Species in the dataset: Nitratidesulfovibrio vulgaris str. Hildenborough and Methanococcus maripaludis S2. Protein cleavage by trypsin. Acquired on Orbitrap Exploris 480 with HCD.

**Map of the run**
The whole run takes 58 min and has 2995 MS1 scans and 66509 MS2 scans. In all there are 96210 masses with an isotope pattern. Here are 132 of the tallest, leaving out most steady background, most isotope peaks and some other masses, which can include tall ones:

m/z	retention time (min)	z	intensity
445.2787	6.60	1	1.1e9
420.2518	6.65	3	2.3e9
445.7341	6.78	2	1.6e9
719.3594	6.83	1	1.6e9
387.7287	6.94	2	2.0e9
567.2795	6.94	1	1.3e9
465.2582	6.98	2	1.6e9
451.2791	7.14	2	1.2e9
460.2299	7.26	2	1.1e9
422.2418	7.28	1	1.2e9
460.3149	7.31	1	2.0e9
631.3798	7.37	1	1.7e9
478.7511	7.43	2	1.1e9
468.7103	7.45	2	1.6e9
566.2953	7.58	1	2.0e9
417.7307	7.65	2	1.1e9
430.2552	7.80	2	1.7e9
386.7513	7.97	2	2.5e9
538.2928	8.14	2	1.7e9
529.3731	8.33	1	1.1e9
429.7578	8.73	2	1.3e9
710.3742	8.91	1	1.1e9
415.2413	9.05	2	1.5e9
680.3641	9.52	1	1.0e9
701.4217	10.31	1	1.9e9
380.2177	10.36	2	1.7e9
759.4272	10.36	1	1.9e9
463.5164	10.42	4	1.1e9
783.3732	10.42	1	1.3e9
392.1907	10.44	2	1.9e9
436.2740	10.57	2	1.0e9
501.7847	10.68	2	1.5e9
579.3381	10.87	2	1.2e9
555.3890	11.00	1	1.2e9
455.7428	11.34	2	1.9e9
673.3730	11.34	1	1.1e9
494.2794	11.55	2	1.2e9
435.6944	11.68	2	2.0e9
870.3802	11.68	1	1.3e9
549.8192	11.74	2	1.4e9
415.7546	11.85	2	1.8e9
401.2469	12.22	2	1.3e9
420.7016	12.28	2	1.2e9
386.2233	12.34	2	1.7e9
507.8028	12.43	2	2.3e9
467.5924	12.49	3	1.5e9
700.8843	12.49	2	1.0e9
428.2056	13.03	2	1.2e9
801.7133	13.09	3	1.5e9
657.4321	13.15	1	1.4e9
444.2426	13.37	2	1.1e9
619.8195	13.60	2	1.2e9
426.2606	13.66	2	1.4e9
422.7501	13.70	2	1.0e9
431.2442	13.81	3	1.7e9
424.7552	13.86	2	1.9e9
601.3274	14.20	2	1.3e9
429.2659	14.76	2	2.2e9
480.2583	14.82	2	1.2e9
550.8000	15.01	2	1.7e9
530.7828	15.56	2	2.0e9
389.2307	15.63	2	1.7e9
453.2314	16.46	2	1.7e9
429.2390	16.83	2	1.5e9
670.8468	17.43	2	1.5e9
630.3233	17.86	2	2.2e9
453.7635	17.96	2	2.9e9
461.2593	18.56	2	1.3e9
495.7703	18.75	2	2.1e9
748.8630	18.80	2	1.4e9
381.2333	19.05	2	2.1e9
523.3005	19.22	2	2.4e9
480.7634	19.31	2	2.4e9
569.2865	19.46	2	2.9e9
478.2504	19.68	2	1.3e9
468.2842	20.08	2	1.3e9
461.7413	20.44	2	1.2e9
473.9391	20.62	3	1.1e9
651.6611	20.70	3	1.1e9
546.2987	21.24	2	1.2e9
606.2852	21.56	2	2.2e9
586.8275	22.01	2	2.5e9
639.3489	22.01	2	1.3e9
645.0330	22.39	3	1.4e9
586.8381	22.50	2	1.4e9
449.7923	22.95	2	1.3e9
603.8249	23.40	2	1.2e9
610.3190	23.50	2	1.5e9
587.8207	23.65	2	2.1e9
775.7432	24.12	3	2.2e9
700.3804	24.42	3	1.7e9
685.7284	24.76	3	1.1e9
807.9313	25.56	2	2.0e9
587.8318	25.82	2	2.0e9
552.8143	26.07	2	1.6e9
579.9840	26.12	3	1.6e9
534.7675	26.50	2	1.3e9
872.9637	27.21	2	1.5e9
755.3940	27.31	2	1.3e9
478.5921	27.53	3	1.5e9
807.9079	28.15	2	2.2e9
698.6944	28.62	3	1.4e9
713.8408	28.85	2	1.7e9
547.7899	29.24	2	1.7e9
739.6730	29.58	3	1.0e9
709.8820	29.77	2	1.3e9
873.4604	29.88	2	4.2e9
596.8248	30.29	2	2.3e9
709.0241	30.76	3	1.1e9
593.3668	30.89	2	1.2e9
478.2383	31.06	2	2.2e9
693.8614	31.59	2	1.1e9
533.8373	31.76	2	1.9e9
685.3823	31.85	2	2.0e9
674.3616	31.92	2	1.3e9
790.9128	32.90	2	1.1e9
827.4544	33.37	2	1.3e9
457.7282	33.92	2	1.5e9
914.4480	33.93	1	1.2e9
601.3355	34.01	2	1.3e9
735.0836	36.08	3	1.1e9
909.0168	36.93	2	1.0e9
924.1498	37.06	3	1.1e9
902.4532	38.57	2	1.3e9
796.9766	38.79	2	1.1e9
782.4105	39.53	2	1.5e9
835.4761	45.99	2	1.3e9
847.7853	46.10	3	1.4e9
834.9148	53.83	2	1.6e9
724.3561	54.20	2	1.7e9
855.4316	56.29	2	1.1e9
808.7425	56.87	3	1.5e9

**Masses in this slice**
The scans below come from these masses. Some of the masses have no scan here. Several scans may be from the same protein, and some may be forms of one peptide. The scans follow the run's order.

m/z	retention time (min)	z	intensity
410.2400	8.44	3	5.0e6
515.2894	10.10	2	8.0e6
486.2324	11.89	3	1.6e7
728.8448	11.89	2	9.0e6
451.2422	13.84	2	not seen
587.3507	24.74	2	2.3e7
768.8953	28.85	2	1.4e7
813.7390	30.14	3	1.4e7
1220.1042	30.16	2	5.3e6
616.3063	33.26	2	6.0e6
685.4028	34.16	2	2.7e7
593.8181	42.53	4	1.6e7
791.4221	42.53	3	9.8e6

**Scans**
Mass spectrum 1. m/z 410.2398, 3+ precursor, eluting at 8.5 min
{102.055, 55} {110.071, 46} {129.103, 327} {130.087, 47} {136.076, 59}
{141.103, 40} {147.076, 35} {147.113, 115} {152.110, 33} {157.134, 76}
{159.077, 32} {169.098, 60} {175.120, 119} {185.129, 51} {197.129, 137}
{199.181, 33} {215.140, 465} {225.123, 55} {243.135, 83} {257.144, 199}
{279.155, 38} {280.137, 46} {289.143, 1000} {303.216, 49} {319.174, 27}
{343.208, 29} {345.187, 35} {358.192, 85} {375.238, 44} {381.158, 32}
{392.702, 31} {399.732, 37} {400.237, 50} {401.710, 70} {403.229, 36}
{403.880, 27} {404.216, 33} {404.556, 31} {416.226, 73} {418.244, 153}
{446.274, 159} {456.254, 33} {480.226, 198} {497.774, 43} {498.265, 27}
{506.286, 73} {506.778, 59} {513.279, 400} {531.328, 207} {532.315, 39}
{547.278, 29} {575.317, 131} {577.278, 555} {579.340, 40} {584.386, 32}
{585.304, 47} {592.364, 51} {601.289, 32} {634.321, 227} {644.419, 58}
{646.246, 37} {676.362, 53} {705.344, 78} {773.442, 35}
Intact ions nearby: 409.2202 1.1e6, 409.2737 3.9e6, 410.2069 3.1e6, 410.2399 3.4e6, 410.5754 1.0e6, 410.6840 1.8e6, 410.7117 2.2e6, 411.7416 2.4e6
Possible peptides:
1. AKQQELLDRK: 99%
Peaks accounted for: immonium E (102.055), y1-H2O (129.103), y1-NH3 (130.087), y1 (147.113), y2 2+ (152.110), y2 (303.216), y3-H2O (400.237), y3 (418.244), b4 (456.254), y8-H2O 2+ (506.286), y8-NH3 2+ (506.778), y4 (531.328), y9 2+ (579.340), b5 (585.304), y5 (644.419)

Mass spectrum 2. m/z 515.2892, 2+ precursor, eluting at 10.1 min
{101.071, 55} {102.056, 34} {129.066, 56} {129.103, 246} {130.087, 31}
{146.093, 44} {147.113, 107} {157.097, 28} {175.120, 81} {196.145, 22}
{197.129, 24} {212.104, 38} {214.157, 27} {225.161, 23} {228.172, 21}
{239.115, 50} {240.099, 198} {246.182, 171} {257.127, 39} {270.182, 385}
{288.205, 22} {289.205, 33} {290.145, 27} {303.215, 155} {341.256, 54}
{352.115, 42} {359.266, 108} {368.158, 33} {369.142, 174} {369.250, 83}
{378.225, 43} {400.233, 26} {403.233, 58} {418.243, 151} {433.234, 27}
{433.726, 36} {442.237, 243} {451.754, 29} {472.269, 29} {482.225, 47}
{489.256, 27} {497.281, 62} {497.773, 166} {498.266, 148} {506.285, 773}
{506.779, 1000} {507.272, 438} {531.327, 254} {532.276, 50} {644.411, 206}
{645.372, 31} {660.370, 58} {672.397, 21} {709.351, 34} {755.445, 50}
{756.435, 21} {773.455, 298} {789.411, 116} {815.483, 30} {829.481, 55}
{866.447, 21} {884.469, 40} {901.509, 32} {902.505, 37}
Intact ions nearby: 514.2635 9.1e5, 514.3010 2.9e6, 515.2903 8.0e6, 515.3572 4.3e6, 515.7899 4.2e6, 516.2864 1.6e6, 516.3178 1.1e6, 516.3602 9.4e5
Relative to scan 1, the neutral mass is about 199.13 Da lighter. The peaks in common include that scan's y1, y2, y3, y4 and y5. Moved by the same mass: scan 1's b4 to 257.127 (b2 here).
Possible peptides:
1. QQELLDRK: 99%
Peaks accounted for: a1 (101.071), immonium E (102.056), y1-H2O (129.103), y1-NH3 (130.087), y1 (147.113), b2-H2O (239.115), b2-NH3 (240.099), b2 (257.127), y2 (303.215), b3-H2O (368.158), b3-NH3 (369.142), y6-H2O 2+ (378.225), y3-H2O (400.233), y3 (418.243), b7-H2O 2+ (433.234), b7-NH3 2+ (433.726), b7 2+ (442.237), b4-NH3 (482.225), prec-H2O 2+ (506.285), prec-NH3 2+ (506.779), y4 (531.327), y5 (644.411), b6-H2O (709.351), y6-H2O (755.445), y6-NH3 (756.435), y6 (773.455), b7-NH3 (866.447), y7 (901.509), y7 M+1 (902.505)

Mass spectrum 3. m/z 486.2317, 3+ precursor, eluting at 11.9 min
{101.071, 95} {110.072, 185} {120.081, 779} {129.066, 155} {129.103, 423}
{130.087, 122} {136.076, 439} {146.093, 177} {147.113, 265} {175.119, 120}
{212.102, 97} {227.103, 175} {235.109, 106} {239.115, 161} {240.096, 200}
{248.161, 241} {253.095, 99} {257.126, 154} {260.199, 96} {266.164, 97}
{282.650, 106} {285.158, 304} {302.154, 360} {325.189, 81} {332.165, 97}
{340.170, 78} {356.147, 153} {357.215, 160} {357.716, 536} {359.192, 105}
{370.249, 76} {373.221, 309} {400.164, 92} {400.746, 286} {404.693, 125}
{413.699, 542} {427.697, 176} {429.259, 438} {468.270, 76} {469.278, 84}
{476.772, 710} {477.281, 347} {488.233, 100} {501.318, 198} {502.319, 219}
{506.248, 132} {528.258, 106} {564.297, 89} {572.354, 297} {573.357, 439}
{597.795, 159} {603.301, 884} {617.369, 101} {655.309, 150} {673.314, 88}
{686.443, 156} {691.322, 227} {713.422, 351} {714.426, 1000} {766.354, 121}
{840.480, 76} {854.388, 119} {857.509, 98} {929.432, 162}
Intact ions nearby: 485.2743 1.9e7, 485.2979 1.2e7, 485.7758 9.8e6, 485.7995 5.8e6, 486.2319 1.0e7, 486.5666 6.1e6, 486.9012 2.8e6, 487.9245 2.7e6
Possible peptides:
1. FDHKYYPEETK: 99%
Peaks accounted for: immonium H (110.072), immonium F (120.081), y1-H2O (129.103), y1-NH3 (130.087), immonium Y (136.076), y1 (147.113), a2 (235.109), y2 (248.161), y5 2+ (302.154), int(PEE) (356.147), y3-H2O (359.192), b3 (400.164), b6 2+ (427.697), y4-H2O (488.233), y4 (506.248), b4 (528.258), y9 2+ (597.795), y5 (603.301), y10 2+ (655.309), b5-H2O (673.314), b5 (691.322), b6 (854.388), y7 (929.432)

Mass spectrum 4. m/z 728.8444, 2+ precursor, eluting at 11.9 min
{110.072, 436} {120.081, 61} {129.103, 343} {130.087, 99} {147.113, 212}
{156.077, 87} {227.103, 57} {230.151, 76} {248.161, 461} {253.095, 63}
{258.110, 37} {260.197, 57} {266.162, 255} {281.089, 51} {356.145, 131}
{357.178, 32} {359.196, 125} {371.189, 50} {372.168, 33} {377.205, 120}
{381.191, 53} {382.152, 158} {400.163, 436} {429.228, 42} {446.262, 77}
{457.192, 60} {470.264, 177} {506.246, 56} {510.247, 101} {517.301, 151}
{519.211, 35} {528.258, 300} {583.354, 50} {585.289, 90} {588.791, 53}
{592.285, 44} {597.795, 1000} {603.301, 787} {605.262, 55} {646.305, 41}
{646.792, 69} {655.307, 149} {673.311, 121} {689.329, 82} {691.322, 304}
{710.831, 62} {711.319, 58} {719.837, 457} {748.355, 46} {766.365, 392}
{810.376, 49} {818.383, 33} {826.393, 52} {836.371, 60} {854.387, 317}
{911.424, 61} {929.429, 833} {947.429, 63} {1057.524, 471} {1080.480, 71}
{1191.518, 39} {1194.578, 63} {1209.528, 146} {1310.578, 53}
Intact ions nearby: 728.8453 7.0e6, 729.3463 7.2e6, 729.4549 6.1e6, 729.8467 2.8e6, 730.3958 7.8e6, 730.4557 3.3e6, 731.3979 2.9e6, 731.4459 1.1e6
The same neutral mass as scan 3, in a different charge state and at about the same time. Shared peaks include scan 3's b6, y1, y2, y4, y5, y7, y9 2+ and y10 2+.
Possible peptides:
1. FDHKYYPEETK: 99%
Peaks accounted for: immonium H (110.072), immonium F (120.081), y1-H2O (129.103), y1-NH3 (130.087), y1 (147.113), int(PE) (227.103), y2-H2O (230.151), y2 (248.161), int(DH) (253.095), int(HK) (266.162), int(PEE) (356.145), y3-H2O (359.196), a3 (372.168), y3 (377.205), int(DHK) (381.191), b3-H2O (382.152), b3 (400.163), int(HKY) (429.228), int(PEET) (457.192), y4 (506.246), b4-H2O (510.247), int(YPEE) (519.211), b4 (528.258), y5-H2O (585.289), y9-H2O 2+ (588.791), y9 2+ (597.795), y5 (603.301), b9 2+ (605.262), y10-H2O 2+ (646.305), y10 2+ (655.307), b5-H2O (673.311), b5 (691.322), prec-H2O 2+ (719.837), y6-H2O (748.355), y6 (766.365), a6 (826.393), b6-H2O (836.371), b6 (854.387), y7-H2O (911.424), y7 (929.429), y8 (1057.524), b8 (1080.480), b9-H2O (1191.518), y9 (1194.578), b9 (1209.528), b10 (1310.578)

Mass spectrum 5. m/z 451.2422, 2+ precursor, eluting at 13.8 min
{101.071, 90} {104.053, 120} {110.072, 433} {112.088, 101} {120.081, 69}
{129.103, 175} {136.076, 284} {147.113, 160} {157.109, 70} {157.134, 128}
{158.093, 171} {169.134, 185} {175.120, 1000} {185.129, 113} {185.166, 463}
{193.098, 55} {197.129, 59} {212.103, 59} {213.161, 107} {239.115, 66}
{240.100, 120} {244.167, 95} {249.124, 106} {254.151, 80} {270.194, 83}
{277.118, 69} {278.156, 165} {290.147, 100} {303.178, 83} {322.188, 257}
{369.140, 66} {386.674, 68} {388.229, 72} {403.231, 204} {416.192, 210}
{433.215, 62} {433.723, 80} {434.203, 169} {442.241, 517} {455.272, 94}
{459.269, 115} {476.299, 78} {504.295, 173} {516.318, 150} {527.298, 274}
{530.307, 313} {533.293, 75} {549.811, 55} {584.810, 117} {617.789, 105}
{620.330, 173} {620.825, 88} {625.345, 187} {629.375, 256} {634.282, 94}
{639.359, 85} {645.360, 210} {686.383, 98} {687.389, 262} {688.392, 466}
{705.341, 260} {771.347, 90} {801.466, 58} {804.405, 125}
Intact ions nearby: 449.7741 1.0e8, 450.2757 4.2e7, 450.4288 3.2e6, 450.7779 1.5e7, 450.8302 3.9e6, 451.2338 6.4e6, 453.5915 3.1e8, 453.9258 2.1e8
Compared with scan 2, this peptide measures about 128.09 Da lighter. Shifted by that mass: scan 2's y2 to 175.120 (y1 here), y3 to 290.147 (y2 here), y4 to 403.231 (y3 here), y5 to 516.318 (y4 here), y6 to 645.360 (y5 here).
Possible peptides:
1. QQELLDR: 99%
Peaks accounted for: a1 (101.071), immonium R-NH3 (112.088), y1-H2O (157.109), y1-NH3 (158.093), y1 (175.120), b2-H2O (239.115), b2-NH3 (240.100), y2 (290.147), b3-NH3 (369.140), y3 (403.231), prec-H2O 2+ (442.241), y4 (516.318), y5 (645.360)
Likely co-fragmented peptide: RIYAVQFHPEVHHSEDGAR (5+), giving b2 (270.194), y3 (303.178), b4 (504.295), y6 (634.282), y7 (771.347)

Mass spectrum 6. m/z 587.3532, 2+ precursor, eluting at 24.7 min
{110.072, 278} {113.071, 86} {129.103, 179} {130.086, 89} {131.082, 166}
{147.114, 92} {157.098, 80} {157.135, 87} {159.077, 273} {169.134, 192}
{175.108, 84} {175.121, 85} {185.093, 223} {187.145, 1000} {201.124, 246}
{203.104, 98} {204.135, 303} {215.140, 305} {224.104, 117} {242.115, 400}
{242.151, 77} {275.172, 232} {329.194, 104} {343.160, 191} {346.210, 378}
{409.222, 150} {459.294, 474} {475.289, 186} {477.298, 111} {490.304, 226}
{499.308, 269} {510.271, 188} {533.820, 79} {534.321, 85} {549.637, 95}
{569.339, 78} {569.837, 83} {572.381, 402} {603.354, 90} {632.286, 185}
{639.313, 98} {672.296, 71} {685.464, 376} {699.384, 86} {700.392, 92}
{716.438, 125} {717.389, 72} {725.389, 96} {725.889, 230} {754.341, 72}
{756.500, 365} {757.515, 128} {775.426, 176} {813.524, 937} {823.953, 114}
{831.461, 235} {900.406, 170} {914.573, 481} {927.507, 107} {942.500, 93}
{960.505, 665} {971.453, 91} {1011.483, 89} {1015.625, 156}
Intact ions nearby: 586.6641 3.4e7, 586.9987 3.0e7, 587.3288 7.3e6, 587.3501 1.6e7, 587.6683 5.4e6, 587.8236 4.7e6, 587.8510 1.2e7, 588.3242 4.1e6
Possible peptides:
1. ASTTGALILAAGK: 90%
Peaks accounted for: y1-H2O (129.103), y1-NH3 (130.086), a2 (131.082), y1 (147.114), b2 (159.077), int(TT-CO) (175.108), int(TT-H2O) (185.093), int(TT) (203.104), y2 (204.135), b3-H2O (242.115), int(GAL) (242.151), y3 (275.172), b4-H2O (343.160), y4 (346.210), y5 (459.294), y11-H2O 2+ (499.308), y6 (572.381), y7 (685.464), y8 (756.500), y9 (813.524), y10 (914.573), y11 (1015.625)
Likely co-fragmented peptide: DIEREAADALHDKEDETAYR (4+), giving y1 (175.121), y3 (409.222), y4 (510.271), y5 (639.313), y6 (754.341), b8 (900.406), b9 (971.453), y8 (1011.483)

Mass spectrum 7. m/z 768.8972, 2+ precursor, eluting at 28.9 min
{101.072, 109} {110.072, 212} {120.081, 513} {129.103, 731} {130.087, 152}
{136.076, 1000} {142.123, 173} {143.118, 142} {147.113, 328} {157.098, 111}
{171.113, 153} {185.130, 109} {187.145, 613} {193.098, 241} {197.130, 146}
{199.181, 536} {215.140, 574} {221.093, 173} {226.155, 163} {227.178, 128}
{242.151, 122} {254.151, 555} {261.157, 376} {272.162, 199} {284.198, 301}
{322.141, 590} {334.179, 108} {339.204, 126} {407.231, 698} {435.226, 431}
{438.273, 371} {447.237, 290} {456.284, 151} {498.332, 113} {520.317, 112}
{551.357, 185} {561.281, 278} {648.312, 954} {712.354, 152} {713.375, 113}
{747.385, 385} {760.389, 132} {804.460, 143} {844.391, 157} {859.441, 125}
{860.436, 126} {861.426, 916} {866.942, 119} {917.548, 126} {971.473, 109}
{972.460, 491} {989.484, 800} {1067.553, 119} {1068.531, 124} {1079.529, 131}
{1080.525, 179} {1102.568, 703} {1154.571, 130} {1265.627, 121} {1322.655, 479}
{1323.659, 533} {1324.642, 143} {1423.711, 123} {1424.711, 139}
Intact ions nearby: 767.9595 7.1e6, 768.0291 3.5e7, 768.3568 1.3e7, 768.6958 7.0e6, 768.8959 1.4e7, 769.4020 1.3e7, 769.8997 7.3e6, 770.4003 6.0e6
Possible peptides:
1. ITGYLQNVSNWNK: 99%
Peaks accounted for: immonium Q (101.072), y1-H2O (129.103), y1-NH3 (130.087), immonium Y (136.076), y1 (147.113), a2 (187.145), int(GY-CO) (193.098), b2-H2O (197.130), b2 (215.140), int(GY) (221.093), int(LQ) (242.151), b3-H2O (254.151), y2 (261.157), b3 (272.162), int(TGY) (322.141), int(GYL) (334.179), a4 (407.231), b4 (435.226), y3 (447.237), y4 (561.281), y5 (648.312), y12 2+ (712.354), y6 (747.385), prec-NH3 2+ (760.389), y7-NH3 (844.391), y7 (861.426), y8-H2O (971.473), y8-NH3 (972.460), y8 (989.484), y9 (1102.568), y10 (1265.627), y11 (1322.655), y11 M+1 (1323.659), y12 (1423.711), y12 M+1 (1424.711)

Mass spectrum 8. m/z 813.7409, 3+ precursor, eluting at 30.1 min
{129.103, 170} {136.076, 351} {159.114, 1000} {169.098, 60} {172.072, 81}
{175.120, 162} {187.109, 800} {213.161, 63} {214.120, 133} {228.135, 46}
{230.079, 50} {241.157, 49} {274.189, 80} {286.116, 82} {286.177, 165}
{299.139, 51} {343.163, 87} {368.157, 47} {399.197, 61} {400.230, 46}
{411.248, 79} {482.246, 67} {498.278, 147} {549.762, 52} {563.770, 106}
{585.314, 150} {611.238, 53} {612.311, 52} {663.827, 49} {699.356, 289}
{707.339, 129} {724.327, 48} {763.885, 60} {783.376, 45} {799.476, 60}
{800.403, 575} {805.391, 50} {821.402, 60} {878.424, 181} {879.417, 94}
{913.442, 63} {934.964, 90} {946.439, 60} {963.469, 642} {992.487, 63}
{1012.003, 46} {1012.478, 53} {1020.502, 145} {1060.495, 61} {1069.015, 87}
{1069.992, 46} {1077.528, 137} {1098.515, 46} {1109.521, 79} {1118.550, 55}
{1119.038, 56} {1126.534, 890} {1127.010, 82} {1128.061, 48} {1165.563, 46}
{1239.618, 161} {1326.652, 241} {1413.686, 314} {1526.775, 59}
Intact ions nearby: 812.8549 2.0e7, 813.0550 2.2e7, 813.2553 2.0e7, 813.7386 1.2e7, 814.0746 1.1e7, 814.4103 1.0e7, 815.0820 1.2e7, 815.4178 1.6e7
Possible peptides:
1. SVVNGNLNDLSSIYYTNSSHVR: 99%
Peaks accounted for: immonium Y (136.076), a2 (159.114), b2-H2O (169.098), int(NG) (172.072), y1 (175.120), b2 (187.109), int(VN) (214.120), int(NL) (228.135), int(ND) (230.079), y2 (274.189), int(NGN) (286.116), b3 (286.177), int(LND) (343.163), int(NGNL) (399.197), y3 (411.248), y4 (498.278), y9 2+ (563.770), y5 (585.314), y11 2+ (663.827), y6 (699.356), y12 2+ (707.339), y13 2+ (763.885), y7-NH3 (783.376), y7 (800.403), y14 2+ (821.402), y15 2+ (878.424), b9 (913.442), y16 2+ (934.964), y8-NH3 (946.439), y8 (963.469), y18 2+ (1020.502), y19-NH3 2+ (1069.015), y19 2+ (1077.528), y20-NH3 2+ (1118.550), y9 (1126.534), y10 (1239.618), y11 (1326.652), y12 (1413.686), y13 (1526.775)

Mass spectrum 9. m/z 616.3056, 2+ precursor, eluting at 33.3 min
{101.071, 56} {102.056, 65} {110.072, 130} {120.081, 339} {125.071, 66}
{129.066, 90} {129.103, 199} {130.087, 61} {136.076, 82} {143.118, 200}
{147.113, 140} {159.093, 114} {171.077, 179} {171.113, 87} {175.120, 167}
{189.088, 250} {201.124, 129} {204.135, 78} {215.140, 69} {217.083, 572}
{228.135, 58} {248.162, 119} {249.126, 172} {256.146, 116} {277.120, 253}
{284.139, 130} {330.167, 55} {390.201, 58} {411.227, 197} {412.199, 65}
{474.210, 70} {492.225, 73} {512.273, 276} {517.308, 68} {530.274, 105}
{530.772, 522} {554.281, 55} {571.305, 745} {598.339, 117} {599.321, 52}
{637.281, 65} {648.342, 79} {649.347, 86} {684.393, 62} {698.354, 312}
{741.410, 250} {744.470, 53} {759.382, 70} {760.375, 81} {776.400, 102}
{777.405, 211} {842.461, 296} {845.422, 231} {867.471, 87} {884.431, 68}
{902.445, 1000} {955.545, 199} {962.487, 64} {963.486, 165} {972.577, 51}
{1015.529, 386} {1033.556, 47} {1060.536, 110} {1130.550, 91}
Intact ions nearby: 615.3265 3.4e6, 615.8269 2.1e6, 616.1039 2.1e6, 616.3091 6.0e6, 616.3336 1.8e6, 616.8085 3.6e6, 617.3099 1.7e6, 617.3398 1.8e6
Possible peptides:
1. TDIGFWTYTK: 99%
Peaks accounted for: immonium F (120.081), y1-H2O (129.103), y1-NH3 (130.087), immonium Y (136.076), int(IG-CO) (143.118), y1 (147.113), immonium W (159.093), int(IG) (171.113), a2 (189.088), b2 (217.083), y2 (248.162), b3 (330.167), y3 (411.227), int(GFWT) (492.225), y4 (512.273), y5 (698.354), y6 (845.422), y7-H2O (884.431), y7 (902.445), y8 (1015.529), y9 (1130.550)
Likely co-fragmented peptide: FELTGIPPAMR (2+), giving y1 (175.120), b2 (277.120), b3 (390.201), y5 (571.305), y6 (684.393), y7 (741.410), y8 (842.461), y9 (955.545)

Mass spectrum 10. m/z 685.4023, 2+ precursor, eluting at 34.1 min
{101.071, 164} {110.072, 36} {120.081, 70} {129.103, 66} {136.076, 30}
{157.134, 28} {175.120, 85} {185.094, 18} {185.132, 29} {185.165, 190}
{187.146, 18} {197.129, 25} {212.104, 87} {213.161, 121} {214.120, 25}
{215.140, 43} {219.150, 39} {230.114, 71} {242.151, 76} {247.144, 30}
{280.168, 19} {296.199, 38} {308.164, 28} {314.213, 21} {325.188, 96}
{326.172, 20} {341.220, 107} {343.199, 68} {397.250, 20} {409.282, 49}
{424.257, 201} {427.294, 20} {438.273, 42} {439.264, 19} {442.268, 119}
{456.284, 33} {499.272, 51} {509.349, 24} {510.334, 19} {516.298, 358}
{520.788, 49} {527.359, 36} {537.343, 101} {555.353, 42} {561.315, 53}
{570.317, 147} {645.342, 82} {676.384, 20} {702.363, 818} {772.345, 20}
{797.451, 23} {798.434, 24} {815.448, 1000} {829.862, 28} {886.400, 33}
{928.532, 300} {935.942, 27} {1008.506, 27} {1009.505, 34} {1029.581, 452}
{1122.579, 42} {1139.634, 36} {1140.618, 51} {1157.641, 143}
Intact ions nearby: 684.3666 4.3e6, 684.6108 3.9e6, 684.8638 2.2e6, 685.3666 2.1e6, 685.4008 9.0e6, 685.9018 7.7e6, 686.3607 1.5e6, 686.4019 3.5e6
Possible peptides:
1. VLQTILGEPMLR: 99%
Peaks accounted for: immonium Q (101.071), y1 (175.120), a2 (185.165), int(TI-CO) (187.146), int(TI-H2O) (197.129), int(QT-H2O) (212.104), b2 (213.161), int(TI) (215.140), int(QT) (230.114), int(LQ) (242.151), int(LQT-H2O) (325.188), b3 (341.220), int(LQT) (343.199), b4-H2O (424.257), b4 (442.268), int(LQTI) (456.284), y4-NH3 (499.272), y4 (516.298), a5 (527.359), b5-H2O (537.343), b5 (555.353), y10-H2O 2+ (570.317), y5 (645.342), y6 (702.363), y7 (815.448), y8 (928.532), y9 (1029.581), y10-H2O (1139.634), y10-NH3 (1140.618), y10 (1157.641)

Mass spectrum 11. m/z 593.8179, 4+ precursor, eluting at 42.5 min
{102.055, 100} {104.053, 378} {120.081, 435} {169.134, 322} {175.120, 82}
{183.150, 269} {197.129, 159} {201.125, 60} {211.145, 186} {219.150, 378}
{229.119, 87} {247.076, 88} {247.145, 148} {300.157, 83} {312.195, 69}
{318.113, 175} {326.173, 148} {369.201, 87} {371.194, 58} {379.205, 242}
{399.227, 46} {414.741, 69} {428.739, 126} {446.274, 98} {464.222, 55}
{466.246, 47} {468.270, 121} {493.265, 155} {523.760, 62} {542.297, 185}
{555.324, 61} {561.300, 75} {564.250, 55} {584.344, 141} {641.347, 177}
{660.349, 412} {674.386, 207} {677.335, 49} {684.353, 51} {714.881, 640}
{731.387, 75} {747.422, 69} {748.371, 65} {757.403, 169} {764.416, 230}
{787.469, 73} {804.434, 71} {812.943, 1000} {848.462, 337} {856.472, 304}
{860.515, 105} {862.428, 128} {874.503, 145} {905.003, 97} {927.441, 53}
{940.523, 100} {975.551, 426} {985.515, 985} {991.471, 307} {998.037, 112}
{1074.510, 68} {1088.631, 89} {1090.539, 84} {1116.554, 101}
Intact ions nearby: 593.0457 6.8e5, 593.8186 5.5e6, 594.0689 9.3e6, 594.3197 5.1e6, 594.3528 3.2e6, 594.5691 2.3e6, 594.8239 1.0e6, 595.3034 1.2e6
Possible peptides:
1. FVMDALAPVFGDRVWTVVGHR: 99%
Peaks accounted for: immonium M (104.053), immonium F (120.081), int(PV-CO) (169.134), y1 (175.120), int(PV) (197.129), int(TV) (201.125), a2 (219.150), int(MD) (247.076), b2 (247.145), int(DAL) (300.157), int(MDA) (318.113), y3 (369.201), int(DALA) (371.194), y4 (468.270), y14 3+ (542.297), y9 2+ (555.324), b5 (564.250), y11 2+ (641.347), b6 (677.335), y12 2+ (714.881), b7 (748.371), y13 2+ (764.416), y14-NH3 2+ (804.434), y14 2+ (812.943), y15 2+ (848.462), y16 2+ (905.003), y17 2+ (940.523), y18 2+ (998.037)

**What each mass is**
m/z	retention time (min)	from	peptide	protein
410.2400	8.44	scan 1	AKQQELLDRK	nrdD
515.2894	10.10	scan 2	QQELLDRK	nrdD
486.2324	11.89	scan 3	FDHKYYPEETK	nrdD
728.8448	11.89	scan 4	FDHKYYPEETK	nrdD
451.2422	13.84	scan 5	QQELLDR	nrdD
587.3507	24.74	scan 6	ASTTGALILAAGK	glmU
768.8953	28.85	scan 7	ITGYLQNVSNWNK	nrdD
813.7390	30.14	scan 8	SVVNGNLNDLSSIYYTNSSHVR	nrdD
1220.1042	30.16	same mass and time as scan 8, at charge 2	SVVNGNLNDLSSIYYTNSSHVR	nrdD
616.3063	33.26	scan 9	TDIGFWTYTK	nrdD
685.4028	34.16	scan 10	VLQTILGEPMLR	glmU
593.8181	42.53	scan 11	FVMDALAPVFGDRVWTVVGHR	glmU
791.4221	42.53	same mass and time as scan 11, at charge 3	FVMDALAPVFGDRVWTVVGHR	glmU

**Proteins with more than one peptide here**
- Scans 1, 2, 3, 4, 5, 7, 8 and 9: 7 peptides of Anaerobic Ribonucleoside-triphosphate reductase (nrdD, Q6M0P2, Methanococcus maripaludis). These scans cover residues 615-647, 698-707 and 740-762 of its 770 residues.
- Scans 6, 10 and 11: 3 peptides of Bifunctional protein GlmU (glmU, Q728D5, Nitratidesulfovibrio vulgaris). These scans cover residues 2-14 and 25-57 of its 455 residues.